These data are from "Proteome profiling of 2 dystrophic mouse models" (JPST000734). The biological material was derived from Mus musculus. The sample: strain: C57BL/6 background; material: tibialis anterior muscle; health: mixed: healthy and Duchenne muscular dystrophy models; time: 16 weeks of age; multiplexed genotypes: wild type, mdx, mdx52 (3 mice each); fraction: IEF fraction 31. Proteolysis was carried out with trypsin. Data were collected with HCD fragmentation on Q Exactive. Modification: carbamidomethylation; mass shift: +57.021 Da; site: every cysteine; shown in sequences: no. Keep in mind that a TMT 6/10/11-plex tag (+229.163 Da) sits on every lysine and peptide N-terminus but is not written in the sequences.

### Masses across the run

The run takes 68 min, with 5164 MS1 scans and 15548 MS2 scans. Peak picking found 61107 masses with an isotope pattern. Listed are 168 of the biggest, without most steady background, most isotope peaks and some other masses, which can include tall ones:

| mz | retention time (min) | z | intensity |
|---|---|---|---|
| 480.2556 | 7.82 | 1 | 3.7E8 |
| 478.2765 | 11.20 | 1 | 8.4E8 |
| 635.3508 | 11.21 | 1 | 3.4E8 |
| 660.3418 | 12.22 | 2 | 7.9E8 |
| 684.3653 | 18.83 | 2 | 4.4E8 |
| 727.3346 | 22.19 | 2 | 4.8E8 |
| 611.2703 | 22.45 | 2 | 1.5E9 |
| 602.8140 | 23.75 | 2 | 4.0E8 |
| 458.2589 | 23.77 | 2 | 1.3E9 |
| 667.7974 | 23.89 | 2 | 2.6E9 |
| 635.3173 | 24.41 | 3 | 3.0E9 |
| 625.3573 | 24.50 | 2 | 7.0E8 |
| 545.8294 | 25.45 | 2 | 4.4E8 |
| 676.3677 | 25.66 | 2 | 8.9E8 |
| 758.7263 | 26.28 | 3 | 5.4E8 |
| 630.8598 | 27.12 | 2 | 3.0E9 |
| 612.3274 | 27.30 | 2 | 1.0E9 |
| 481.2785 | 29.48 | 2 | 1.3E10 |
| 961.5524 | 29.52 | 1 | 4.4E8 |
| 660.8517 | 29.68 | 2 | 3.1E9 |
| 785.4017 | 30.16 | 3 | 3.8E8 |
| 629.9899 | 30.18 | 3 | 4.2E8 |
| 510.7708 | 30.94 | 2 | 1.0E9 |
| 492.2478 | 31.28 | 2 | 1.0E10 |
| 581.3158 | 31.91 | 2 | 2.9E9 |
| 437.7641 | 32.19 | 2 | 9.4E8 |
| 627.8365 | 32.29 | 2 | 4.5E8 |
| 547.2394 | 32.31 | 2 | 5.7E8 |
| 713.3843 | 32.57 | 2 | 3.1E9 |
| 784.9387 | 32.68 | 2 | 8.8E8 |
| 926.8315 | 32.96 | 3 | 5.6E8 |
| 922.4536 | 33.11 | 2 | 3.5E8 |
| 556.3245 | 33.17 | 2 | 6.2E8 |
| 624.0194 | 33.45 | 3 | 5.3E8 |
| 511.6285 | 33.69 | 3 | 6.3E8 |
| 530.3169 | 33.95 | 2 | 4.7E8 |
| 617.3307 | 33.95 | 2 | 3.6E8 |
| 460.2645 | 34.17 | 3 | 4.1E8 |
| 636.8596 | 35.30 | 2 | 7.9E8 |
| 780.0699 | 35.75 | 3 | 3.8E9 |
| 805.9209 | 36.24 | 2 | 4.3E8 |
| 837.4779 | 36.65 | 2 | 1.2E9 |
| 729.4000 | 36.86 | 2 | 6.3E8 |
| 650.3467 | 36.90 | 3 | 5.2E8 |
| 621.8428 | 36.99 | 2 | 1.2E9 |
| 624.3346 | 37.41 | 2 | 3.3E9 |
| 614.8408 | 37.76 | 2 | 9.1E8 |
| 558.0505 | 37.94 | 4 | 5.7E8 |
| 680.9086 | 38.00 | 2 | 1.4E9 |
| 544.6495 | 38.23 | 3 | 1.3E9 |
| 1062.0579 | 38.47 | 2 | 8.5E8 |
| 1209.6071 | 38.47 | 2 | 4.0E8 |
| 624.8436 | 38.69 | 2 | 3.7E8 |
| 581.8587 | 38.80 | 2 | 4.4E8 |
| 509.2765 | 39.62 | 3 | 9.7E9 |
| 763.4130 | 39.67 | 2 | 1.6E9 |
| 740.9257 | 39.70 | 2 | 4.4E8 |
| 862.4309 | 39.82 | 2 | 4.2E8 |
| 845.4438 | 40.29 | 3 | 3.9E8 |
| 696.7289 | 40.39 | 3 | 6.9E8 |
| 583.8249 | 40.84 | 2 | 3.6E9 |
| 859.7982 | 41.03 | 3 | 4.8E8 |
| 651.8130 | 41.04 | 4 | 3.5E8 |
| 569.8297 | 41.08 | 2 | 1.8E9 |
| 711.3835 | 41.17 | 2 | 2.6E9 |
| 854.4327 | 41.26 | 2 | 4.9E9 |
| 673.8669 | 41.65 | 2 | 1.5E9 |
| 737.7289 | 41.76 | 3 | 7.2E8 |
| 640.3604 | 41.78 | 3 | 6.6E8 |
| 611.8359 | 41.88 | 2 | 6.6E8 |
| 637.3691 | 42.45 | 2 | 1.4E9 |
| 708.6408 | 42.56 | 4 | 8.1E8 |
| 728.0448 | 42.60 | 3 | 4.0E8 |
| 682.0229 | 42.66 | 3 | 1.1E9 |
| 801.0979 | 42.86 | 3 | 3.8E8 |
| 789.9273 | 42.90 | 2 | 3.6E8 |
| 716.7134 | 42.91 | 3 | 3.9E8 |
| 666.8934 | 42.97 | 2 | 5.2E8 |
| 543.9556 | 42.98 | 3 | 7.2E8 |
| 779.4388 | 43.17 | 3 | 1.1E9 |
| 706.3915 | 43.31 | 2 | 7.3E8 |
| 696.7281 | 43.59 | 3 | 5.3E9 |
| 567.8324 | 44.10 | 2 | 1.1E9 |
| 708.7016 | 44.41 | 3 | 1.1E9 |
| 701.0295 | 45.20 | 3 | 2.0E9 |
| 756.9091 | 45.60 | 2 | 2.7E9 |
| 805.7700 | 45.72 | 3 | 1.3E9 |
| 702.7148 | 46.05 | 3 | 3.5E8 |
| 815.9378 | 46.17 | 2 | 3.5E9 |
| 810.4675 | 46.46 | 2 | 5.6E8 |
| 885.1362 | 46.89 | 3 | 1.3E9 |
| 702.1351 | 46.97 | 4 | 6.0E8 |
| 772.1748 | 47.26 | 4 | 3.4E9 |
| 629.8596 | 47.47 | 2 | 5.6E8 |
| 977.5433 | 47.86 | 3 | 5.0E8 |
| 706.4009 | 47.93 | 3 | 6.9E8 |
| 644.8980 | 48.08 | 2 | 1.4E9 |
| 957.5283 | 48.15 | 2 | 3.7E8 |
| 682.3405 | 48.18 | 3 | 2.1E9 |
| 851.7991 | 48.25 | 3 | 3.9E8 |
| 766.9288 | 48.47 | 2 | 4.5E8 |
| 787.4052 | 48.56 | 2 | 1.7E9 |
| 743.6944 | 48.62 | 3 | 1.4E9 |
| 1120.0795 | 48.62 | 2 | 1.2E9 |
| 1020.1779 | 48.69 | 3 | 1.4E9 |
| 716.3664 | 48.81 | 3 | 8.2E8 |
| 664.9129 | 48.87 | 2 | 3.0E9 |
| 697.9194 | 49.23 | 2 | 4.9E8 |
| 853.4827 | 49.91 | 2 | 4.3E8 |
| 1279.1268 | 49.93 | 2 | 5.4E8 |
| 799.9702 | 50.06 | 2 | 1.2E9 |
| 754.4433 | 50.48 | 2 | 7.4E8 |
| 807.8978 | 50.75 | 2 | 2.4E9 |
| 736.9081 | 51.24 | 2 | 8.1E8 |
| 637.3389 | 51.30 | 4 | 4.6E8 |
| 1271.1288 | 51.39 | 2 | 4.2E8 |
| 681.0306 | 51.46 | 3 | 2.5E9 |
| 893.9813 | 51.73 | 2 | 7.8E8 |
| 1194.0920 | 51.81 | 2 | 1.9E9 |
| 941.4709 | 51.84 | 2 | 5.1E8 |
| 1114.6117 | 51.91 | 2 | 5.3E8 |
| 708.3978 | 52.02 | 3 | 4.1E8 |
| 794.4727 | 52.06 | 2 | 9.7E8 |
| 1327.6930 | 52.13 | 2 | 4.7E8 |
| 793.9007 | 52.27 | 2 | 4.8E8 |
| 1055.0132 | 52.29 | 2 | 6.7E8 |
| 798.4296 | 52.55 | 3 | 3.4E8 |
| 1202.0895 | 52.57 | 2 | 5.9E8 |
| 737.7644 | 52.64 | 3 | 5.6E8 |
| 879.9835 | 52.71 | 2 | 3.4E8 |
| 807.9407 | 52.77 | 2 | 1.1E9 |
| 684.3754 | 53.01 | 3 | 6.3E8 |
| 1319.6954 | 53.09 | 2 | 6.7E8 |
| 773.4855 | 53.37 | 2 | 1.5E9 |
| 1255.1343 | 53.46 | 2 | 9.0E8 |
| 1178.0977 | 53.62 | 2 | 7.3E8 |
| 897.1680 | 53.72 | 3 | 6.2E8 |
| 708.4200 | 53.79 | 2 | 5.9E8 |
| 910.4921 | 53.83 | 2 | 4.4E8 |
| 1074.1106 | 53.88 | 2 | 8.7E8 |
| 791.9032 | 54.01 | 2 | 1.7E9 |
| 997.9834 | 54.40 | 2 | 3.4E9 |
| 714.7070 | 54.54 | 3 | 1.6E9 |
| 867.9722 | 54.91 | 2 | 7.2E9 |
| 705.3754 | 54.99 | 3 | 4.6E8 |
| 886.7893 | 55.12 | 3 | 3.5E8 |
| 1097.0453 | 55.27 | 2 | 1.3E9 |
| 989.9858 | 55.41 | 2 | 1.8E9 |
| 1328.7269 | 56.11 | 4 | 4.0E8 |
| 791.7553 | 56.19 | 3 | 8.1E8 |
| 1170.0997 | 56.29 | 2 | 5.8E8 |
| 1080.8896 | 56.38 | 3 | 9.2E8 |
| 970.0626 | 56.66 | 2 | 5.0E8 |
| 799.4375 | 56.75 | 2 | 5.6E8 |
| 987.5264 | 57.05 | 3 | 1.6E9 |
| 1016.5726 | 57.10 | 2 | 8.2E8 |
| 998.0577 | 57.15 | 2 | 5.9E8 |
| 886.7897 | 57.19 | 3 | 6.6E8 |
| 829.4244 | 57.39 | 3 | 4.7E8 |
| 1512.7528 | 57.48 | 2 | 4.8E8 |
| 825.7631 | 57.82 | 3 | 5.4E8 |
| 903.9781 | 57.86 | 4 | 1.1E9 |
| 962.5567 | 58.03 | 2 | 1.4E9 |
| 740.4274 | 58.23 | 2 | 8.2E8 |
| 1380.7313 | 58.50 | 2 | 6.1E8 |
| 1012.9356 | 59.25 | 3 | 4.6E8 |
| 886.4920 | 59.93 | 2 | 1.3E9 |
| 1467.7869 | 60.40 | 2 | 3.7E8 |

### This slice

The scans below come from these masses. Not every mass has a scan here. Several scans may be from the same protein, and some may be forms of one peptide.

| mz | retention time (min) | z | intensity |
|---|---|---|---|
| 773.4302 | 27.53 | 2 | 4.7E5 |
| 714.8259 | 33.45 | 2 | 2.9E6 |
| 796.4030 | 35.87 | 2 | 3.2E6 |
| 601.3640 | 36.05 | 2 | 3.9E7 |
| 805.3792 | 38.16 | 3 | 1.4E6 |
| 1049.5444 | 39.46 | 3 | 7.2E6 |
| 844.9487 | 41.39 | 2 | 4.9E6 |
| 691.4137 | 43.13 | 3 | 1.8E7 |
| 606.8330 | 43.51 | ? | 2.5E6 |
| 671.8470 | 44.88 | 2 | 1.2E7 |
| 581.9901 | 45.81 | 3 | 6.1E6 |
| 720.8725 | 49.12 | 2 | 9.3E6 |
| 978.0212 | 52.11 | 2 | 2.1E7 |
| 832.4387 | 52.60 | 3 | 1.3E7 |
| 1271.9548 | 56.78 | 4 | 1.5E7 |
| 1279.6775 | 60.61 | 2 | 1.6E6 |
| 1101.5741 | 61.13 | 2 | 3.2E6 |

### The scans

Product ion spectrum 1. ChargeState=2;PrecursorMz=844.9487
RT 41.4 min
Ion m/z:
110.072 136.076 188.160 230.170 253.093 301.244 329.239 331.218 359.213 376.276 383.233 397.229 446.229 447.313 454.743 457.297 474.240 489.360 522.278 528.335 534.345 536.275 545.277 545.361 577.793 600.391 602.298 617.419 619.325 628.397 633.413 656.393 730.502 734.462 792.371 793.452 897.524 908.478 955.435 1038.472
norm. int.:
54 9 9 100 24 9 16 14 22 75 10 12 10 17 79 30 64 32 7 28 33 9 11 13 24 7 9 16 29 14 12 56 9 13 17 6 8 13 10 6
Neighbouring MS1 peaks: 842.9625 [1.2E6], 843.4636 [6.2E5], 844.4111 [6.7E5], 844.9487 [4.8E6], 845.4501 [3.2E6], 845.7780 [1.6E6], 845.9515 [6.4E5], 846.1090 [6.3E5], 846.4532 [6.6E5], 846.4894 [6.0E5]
Putative peptide: EDAGW(kyn)YTVSAK (0.90)
From: Palladin (Palld, Q9ET54)
Annotation: 136.076 imm. Y, 230.170 tag ion, 331.218 a1, 359.213 b1, 376.276 y1, 447.313 y2, 474.240 b2, 534.345 y3, 545.277 b3, 602.298 b4, 633.413 y4, 734.462 y5, 792.371 b5, 897.524 y6, 955.435 b6, 1038.472 b7-18

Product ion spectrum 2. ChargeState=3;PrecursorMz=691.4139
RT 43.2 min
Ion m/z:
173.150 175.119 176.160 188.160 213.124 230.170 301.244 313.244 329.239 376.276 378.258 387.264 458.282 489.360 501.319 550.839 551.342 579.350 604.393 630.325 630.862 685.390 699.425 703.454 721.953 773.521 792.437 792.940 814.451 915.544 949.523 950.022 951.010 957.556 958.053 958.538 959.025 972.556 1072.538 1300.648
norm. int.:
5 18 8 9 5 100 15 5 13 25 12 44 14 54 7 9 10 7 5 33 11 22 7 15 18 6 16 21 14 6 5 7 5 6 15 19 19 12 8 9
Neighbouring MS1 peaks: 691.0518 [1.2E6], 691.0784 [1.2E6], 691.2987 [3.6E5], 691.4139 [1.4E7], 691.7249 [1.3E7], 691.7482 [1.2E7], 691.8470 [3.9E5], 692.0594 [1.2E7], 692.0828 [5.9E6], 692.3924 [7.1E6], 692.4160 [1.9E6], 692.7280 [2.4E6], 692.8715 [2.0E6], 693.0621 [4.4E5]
Putative peptide: VEGDLKGPDVDIK (0.99)
From: AHNAK nucleoprotein (Ahnak, E9Q616)
Annotation: 230.170 tag ion, 301.244 a1, 329.239 b1, 376.276 y1, 458.282 b2, 489.360 y2, 550.839 b6^2, 551.342 b6^2 M+1, 579.350 b7^2, 604.393 y3, 630.325 b4, 685.390 b9^2, 703.454 y4, 721.953 y9^2, 792.437 b11^2, 792.940 b11^2 M+1, 915.544 y6, 972.556 y7

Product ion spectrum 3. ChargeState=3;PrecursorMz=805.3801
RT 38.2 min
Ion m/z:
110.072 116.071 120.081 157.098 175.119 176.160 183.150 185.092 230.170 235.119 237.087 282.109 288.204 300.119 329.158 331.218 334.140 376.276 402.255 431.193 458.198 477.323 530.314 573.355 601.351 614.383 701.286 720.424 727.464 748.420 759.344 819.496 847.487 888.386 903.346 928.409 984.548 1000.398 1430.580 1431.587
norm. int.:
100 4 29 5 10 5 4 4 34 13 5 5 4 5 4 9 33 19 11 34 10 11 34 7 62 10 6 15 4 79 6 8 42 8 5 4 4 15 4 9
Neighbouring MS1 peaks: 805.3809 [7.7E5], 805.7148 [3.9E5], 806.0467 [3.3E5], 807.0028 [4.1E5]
Putative peptide: TAQAFVHPSDQDEGRDPPW(diox) (0.90)
From: tRNA (guanine(6)-N(2))-methyltransferase THUMP3 (Thumpd3, P97770)
Annotation: 110.072 imm. H, 120.081 imm. F, 157.098 internal PS-28, 185.092 internal PS, 230.170 tag ion, 235.119 internal HP, 237.087 y1, 282.109 internal PSD-18, 300.119 internal PSD, 329.158 internal GRD, 331.218 b1, 334.140 y2, 402.255 b2, 431.193 y3, 458.198 internal DEGR, 530.314 b3, 573.355 a4, 601.351 b4, 720.424 a5, 748.420 b5, 759.344 y6, 819.496 a6, 847.487 b6, 888.386 y7, 984.548 b7, 1430.580 y12

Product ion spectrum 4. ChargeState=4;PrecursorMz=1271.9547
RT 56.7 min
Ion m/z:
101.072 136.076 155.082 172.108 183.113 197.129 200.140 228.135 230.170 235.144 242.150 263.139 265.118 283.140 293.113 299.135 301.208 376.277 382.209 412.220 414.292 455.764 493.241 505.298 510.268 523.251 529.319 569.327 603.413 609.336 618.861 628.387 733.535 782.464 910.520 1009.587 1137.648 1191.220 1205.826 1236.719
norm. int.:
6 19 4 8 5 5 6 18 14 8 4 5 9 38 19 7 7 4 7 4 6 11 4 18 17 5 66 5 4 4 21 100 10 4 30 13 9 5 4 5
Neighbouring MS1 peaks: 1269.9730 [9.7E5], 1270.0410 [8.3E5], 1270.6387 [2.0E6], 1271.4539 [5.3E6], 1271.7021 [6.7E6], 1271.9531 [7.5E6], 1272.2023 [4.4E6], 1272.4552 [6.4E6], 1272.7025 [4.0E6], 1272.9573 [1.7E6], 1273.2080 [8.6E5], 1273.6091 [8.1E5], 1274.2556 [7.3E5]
Putative peptide: AIDVPGQVQVYELQPSNLEAEQPLQEIM(ox)GAVVADKDKK selected as M+2 (0.65) or AIDVPGQVQVYELQP(ox)SNLEAEQPLQEIMGAVVADKDKK selected as M+2 (0.10) or AIDVPGQVQVYELQPSNLEAEQP(ox)LQEIMGAVVADKDKK selected as M+2 (0.10)
From: BAG family molecular chaperone regulator 3 (Bag3, Q9JLV1)
Annotation under the best match: 101.072 imm. Q, 136.076 imm. Y, 155.082 internal PG, 197.129 internal VP, 200.140 internal QV-28, 228.135 internal QV, 230.170 tag ion, 235.144 internal VY-28, 242.150 internal LQ, 263.139 internal VY, 265.118 internal YE-28, 283.140 internal PGQ, 293.113 internal YE, 299.135 internal PSN, 301.208 b1, 376.277 y1, 382.209 internal VPGQ, 412.220 internal PSNL, 414.292 b2, 510.268 internal PGQVQ, 529.319 b3, 603.413 y4^2, 609.336 internal PGQVQV, 628.387 b4, 733.535 y2, 782.464 b6, 910.520 b7, 1009.587 b8, 1137.648 b9, 1205.826 y4, 1236.719 b10

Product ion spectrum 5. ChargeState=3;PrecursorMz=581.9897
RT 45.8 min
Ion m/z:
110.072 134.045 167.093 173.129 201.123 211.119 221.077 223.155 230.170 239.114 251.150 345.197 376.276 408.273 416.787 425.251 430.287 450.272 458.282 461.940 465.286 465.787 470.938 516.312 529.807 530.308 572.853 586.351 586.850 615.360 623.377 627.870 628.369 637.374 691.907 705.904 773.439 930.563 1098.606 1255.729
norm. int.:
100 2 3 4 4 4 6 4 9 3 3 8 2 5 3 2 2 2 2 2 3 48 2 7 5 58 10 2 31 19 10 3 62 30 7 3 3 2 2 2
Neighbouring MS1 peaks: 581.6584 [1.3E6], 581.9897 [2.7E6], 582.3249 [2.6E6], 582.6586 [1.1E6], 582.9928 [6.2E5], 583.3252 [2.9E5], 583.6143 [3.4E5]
Putative peptide: DIKDEITHISD (0.99)
From: Isoform 2 of Inhibitor of nuclear factor kappa-B kinase-interacting protein (Ikbip, Q9DBZ1-2)
Annotation: 110.072 imm. H, 134.045 y1, 173.129 internal IS-28, 201.123 internal IS, 211.119 internal TH-28, 221.077 y2, 223.155 internal HI-28, 230.170 tag ion, 239.114 internal TH, 251.150 internal HI, 345.197 b1, 408.273 b3^2, 430.287 a2, 458.282 b2, 465.787 b4^2, 530.308 b5^2, 586.850 b6^2, 628.369 b7-18^2, 637.374 b7^2, 705.904 b8^2, 930.563 b4, 1255.729 b7-18

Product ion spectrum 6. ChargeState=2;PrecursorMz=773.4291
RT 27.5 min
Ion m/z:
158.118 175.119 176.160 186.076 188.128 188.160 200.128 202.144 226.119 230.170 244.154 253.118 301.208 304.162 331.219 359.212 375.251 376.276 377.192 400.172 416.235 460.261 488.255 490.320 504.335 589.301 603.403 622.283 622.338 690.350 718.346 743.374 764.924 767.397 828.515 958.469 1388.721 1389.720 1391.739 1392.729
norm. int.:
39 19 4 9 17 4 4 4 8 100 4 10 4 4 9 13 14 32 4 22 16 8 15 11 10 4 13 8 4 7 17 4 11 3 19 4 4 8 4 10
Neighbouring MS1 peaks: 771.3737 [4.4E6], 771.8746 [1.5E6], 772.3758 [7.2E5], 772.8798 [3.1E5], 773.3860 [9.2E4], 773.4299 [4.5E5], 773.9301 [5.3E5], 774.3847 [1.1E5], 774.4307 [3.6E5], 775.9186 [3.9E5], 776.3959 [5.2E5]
Putative peptide: EETEPQVQK (0.99)
From: tRNA (guanine(6)-N(2))-methyltransferase THUMP3 (Thumpd3, P97770)
Annotation: 230.170 tag ion, 331.219 a1, 359.212 b1, 376.276 y1, 460.261 a2, 488.255 b2, 504.335 y2, 589.301 b3, 603.403 y3, 690.350 a4, 718.346 b4, 764.924 parent-17^2, 828.515 y5

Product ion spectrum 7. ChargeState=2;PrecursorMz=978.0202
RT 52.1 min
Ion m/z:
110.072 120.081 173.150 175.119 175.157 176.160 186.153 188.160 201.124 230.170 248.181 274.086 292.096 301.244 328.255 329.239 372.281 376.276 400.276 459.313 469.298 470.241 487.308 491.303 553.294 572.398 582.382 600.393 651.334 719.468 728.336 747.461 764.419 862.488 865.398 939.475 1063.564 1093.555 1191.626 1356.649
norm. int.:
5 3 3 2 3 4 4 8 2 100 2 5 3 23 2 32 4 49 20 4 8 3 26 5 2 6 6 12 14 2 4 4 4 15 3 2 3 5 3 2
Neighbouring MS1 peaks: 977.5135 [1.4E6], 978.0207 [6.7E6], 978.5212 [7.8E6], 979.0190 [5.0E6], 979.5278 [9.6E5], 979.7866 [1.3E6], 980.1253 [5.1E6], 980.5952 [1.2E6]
Putative peptide: VASLFDSNQICDK (0.99)
From: EPM2A-interacting protein 1 (Epm2aip1, Q8VEH5)
Annotation: 120.081 imm. F, 201.124 internal SL, 230.170 tag ion, 301.244 a1, 329.239 b1, 372.281 a2, 376.276 y1, 400.276 b2, 459.313 a3, 469.298 b3-18, 487.308 b3, 491.303 y2, 572.398 a4, 582.382 b4-18, 600.393 b4, 651.334 y3, 719.468 a5, 747.461 b5, 764.419 y4, 862.488 b6, 1063.564 b8, 1093.555 y7, 1191.626 b9

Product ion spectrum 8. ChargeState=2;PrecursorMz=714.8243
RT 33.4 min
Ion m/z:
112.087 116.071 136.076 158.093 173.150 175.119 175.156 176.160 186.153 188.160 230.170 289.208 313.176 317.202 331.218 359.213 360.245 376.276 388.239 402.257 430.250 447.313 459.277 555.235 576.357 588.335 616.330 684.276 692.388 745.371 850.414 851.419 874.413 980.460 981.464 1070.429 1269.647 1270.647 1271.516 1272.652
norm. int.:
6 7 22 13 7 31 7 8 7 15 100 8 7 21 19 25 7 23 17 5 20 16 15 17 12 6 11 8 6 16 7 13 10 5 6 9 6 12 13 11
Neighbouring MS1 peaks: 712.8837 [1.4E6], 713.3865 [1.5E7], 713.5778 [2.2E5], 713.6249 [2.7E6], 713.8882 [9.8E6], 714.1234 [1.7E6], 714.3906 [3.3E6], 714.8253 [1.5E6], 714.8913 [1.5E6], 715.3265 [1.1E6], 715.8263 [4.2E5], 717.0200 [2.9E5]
Putative peptide: EAWEECGYR (0.99)
From: Uridine diphosphate glucose pyrophosphatase NUDT14 (Nudt14, Q9D142)
Annotation: 112.087 imm. R-17, 136.076 imm. Y, 158.093 y1-17, 175.119 y1, 230.170 tag ion, 331.218 a1, 359.213 b1, 402.257 a2, 430.250 b2, 555.235 y4, 588.335 a3, 616.330 b3, 684.276 y5, 745.371 b4, 874.413 b5, 1070.429 y8

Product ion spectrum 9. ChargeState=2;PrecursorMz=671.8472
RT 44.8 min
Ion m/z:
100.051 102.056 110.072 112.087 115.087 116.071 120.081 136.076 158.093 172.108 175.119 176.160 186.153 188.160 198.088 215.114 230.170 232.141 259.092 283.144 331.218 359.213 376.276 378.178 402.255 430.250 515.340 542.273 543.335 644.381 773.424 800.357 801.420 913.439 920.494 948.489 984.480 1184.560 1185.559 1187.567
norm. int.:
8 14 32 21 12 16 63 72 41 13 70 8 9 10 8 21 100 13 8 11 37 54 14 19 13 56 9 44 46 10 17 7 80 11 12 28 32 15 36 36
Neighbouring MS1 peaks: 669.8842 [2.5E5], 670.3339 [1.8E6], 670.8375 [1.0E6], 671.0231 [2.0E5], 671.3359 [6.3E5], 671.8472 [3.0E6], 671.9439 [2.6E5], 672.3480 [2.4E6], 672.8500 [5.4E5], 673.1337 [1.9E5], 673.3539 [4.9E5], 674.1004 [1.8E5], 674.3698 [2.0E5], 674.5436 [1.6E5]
Putative peptide: EALEEFYGR (0.99)
From: Diphthine methyl ester synthase (Dph5, Q9CWQ0)
Annotation: 102.056 imm. E, 112.087 imm. R-17, 120.081 imm. F, 136.076 imm. Y, 158.093 y1-17, 175.119 y1, 215.114 y2-17, 230.170 tag ion, 232.141 y2, 259.092 internal EE, 331.218 a1, 359.213 b1, 378.178 y3-17, 402.255 a2, 430.250 b2, 515.340 a3, 542.273 y4, 543.335 b3, 773.424 a5, 800.357 y6, 801.420 b5, 913.439 y7, 920.494 a6, 948.489 b6, 984.480 y8

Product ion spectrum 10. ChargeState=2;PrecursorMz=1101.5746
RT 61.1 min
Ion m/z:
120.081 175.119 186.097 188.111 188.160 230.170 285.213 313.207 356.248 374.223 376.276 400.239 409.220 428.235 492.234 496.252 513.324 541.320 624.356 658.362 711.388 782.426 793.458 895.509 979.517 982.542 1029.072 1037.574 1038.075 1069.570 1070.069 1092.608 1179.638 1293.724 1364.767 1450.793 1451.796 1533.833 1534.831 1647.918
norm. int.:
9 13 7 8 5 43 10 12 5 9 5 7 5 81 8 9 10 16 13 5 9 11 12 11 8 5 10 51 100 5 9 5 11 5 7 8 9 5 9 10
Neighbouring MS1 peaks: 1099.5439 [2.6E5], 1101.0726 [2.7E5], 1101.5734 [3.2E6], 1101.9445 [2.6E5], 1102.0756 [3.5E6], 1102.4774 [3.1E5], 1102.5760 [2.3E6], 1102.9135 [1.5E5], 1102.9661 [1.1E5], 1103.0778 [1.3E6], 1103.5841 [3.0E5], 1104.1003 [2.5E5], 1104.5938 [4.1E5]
Putative peptide: M(ox)DLM(ox)SALSLGELALSFSR (0.99)
From: Trimeric intracellular cation channel type A (Tmem38a, Q3TMP8)
Annotation: 120.081 imm. F, 175.119 y1, 230.170 tag ion, 409.220 y3, 428.235 b2-64, 492.234 b2, 496.252 y4, 541.320 b3-64, 793.458 y7, 979.517 y9, 1069.570 parent-64^2, 1070.069 parent-64^2 M+1, 1092.608 y10, 1179.638 y11, 1450.793 y14, 1451.796 y14 M+1, 1533.833 y15-64, 1534.831 y15-64 M+1

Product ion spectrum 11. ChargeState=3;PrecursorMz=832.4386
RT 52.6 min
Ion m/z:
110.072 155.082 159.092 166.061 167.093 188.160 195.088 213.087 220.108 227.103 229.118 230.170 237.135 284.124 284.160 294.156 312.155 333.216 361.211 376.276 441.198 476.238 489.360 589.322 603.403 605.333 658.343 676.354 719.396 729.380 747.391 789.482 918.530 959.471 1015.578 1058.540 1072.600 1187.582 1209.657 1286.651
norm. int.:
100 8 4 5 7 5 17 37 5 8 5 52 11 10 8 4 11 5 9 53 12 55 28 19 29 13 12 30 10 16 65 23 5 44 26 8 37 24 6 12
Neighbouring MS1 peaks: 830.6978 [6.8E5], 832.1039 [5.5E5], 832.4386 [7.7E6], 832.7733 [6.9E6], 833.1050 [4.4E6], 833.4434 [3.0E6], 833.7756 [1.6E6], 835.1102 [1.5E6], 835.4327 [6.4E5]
Putative peptide: MDISAPDVEVHGPEWNLK (0.99)
From: AHNAK nucleoprotein (Ahnak, E9Q616)
Annotation: 110.072 imm. H, 155.082 internal GP, 159.092 imm. W, 167.093 internal HG-28, 195.088 internal HG, 213.087 internal PD, 227.103 internal PE, 229.118 internal DI, 230.170 tag ion, 237.135 internal VH, 284.124 internal APD, 294.156 internal VHG, 312.155 internal PDV, 333.216 a1, 361.211 b1, 376.276 y1, 441.198 internal PDVE, 476.238 b2, 489.360 y2, 589.322 b3, 603.403 y3, 605.333 y8^2, 658.343 b4-18, 676.354 b4, 719.396 y10^2, 729.380 b5-18, 747.391 b5, 789.482 y4, 918.530 y5, 959.471 b7, 1015.578 y6, 1058.540 b8, 1072.600 y7, 1187.582 b9, 1209.657 y8, 1286.651 b10

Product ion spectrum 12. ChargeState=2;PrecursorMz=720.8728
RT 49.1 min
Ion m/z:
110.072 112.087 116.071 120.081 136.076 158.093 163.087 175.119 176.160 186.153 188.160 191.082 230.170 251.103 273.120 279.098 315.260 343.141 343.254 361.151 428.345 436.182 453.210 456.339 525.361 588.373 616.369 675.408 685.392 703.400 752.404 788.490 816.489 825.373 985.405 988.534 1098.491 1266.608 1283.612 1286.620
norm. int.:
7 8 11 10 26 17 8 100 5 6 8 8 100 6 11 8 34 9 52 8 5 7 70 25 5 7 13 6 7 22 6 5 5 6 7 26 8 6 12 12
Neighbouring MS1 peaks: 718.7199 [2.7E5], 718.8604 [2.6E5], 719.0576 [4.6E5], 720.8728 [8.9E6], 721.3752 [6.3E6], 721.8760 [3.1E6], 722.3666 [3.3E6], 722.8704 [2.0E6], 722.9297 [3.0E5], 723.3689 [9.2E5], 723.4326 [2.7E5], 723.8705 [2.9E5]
Putative peptide: LLCSIGDYDR (0.99)
From: Superkiller complex protein 3 (Skic3, F8VPK0)
Annotation: 112.087 imm. R-17, 136.076 imm. Y, 158.093 y1-17, 175.119 y1, 230.170 tag ion, 251.103 internal DY-28, 273.120 y2-17, 279.098 internal DY, 315.260 a1, 343.141 internal LCS-18, 343.254 b1, 361.151 internal LCS, 428.345 a2, 436.182 y3-17, 453.210 y3, 456.339 b2, 588.373 a3, 616.369 b3, 675.408 a4, 685.392 b4-18, 703.400 b4, 788.490 a5, 816.489 b5, 825.373 y7, 985.405 y8, 988.534 b7, 1098.491 y9

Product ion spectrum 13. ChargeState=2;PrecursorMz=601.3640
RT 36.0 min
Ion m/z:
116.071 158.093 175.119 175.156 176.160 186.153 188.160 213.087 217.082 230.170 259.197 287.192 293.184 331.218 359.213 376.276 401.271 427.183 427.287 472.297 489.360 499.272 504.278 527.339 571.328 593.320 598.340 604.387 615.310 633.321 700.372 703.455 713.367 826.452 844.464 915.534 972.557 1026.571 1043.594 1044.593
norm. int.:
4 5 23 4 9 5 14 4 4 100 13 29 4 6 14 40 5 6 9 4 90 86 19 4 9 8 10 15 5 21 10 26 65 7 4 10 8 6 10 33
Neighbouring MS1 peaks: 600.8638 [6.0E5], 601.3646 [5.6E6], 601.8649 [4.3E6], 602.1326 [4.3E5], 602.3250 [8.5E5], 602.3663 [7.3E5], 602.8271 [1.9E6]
Compared with scan 2, the neutral mass is about 870.51 Da lighter. Recurring here: that scan's y1, y2, y3, y4 and y6.
Putative peptide: GPDVDIK (0.98)
From: AHNAK nucleoprotein (Ahnak, E9Q616)
Annotation: 213.087 internal PD, 230.170 tag ion, 259.197 a1, 287.192 b1, 376.276 y1, 427.183 internal PDVD, 489.360 y2, 499.272 b3, 598.340 b4, 604.387 y3, 703.455 y4, 713.367 b5, 826.452 b6, 915.534 y6

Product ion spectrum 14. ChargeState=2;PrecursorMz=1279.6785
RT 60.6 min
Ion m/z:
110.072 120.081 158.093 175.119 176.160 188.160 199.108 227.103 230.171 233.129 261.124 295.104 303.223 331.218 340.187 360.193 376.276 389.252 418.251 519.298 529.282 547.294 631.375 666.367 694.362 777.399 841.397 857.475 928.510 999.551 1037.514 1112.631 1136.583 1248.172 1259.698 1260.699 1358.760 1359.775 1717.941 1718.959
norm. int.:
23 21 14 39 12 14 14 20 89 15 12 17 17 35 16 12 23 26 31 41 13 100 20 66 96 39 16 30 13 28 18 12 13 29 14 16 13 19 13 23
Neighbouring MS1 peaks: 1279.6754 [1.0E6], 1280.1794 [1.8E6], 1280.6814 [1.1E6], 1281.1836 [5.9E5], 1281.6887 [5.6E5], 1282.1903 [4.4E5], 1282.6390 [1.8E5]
Putative peptide: TSEFM(ox)PYVVFIAAPELETLR (0.99)
From: Protein PALS2 (Pals2, Q9JLB0)
Annotation: 120.081 imm. F, 158.093 y1-17, 175.119 y1, 199.108 internal PE-28, 227.103 internal PE, 230.171 tag ion, 233.129 internal PY-28, 261.124 internal PY, 303.223 a1, 331.218 b1, 340.187 internal PEL, 360.193 internal PYV, 389.252 y3, 418.251 b2, 519.298 a3, 529.282 b3-18, 547.294 b3, 631.375 y5, 666.367 a4, 694.362 b4, 777.399 b5-64, 841.397 b5, 857.475 y7, 928.510 y8, 999.551 y9, 1037.514 b7-64, 1112.631 y10, 1136.583 b8-64, 1259.698 y11, 1260.699 y11 M+1, 1358.760 y12, 1717.941 y15, 1718.959 y15 M+1

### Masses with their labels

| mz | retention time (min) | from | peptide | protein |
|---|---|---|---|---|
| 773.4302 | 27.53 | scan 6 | EETEPQVQK | Thumpd3 |
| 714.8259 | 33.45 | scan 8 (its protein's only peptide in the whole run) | EAWEECGYR | Nudt14 (rests on one peptide) |
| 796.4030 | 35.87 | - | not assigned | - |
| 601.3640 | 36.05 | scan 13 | GPDVDIK | Ahnak |
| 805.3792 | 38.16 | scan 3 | TAQAFVHPSDQDEGRDPPW(diox) | Thumpd3 |
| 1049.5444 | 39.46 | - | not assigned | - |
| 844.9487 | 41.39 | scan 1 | EDAGW(kyn)YTVSAK | Palld |
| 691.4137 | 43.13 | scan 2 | VEGDLKGPDVDIK | Ahnak |
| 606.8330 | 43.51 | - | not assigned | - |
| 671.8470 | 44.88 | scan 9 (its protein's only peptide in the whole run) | EALEEFYGR | Dph5 (rests on one peptide) |
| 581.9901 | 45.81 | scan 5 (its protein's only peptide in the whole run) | DIKDEITHISD | Ikbip (rests on one peptide) |
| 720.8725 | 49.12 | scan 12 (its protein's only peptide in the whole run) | LLCSIGDYDR | Skic3 (rests on one peptide) |
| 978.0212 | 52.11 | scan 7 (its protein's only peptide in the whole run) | VASLFDSNQICDK | Epm2aip1 (rests on one peptide) |
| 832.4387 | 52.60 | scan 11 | MDISAPDVEVHGPEWNLK | Ahnak |
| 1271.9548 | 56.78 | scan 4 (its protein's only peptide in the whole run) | AIDVPGQVQVYELQPSNLEAEQPLQEIM(ox)GAVVADKDKK selected as M+2 (site uncertain) | Bag3 (rests on one peptide) |
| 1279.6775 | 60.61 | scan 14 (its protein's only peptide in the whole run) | TSEFM(ox)PYVVFIAAPELETLR | Pals2 (rests on one peptide) |
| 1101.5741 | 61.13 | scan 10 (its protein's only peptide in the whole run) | M(ox)DLM(ox)SALSLGELALSFSR | Tmem38a (rests on one peptide) |

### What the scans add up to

- Scans 2, 11 and 13: 3 peptides of AHNAK nucleoprotein (Ahnak, E9Q616). These scans cover residues 616-633 and 2716-2728 of its 5656 residues.
- Scans 3 and 6: 2 peptides of tRNA (guanine(6)-N(2))-methyltransferase THUMP3 (Thumpd3, P97770). These scans cover residues 220-228 and 487-505 of its 505 residues.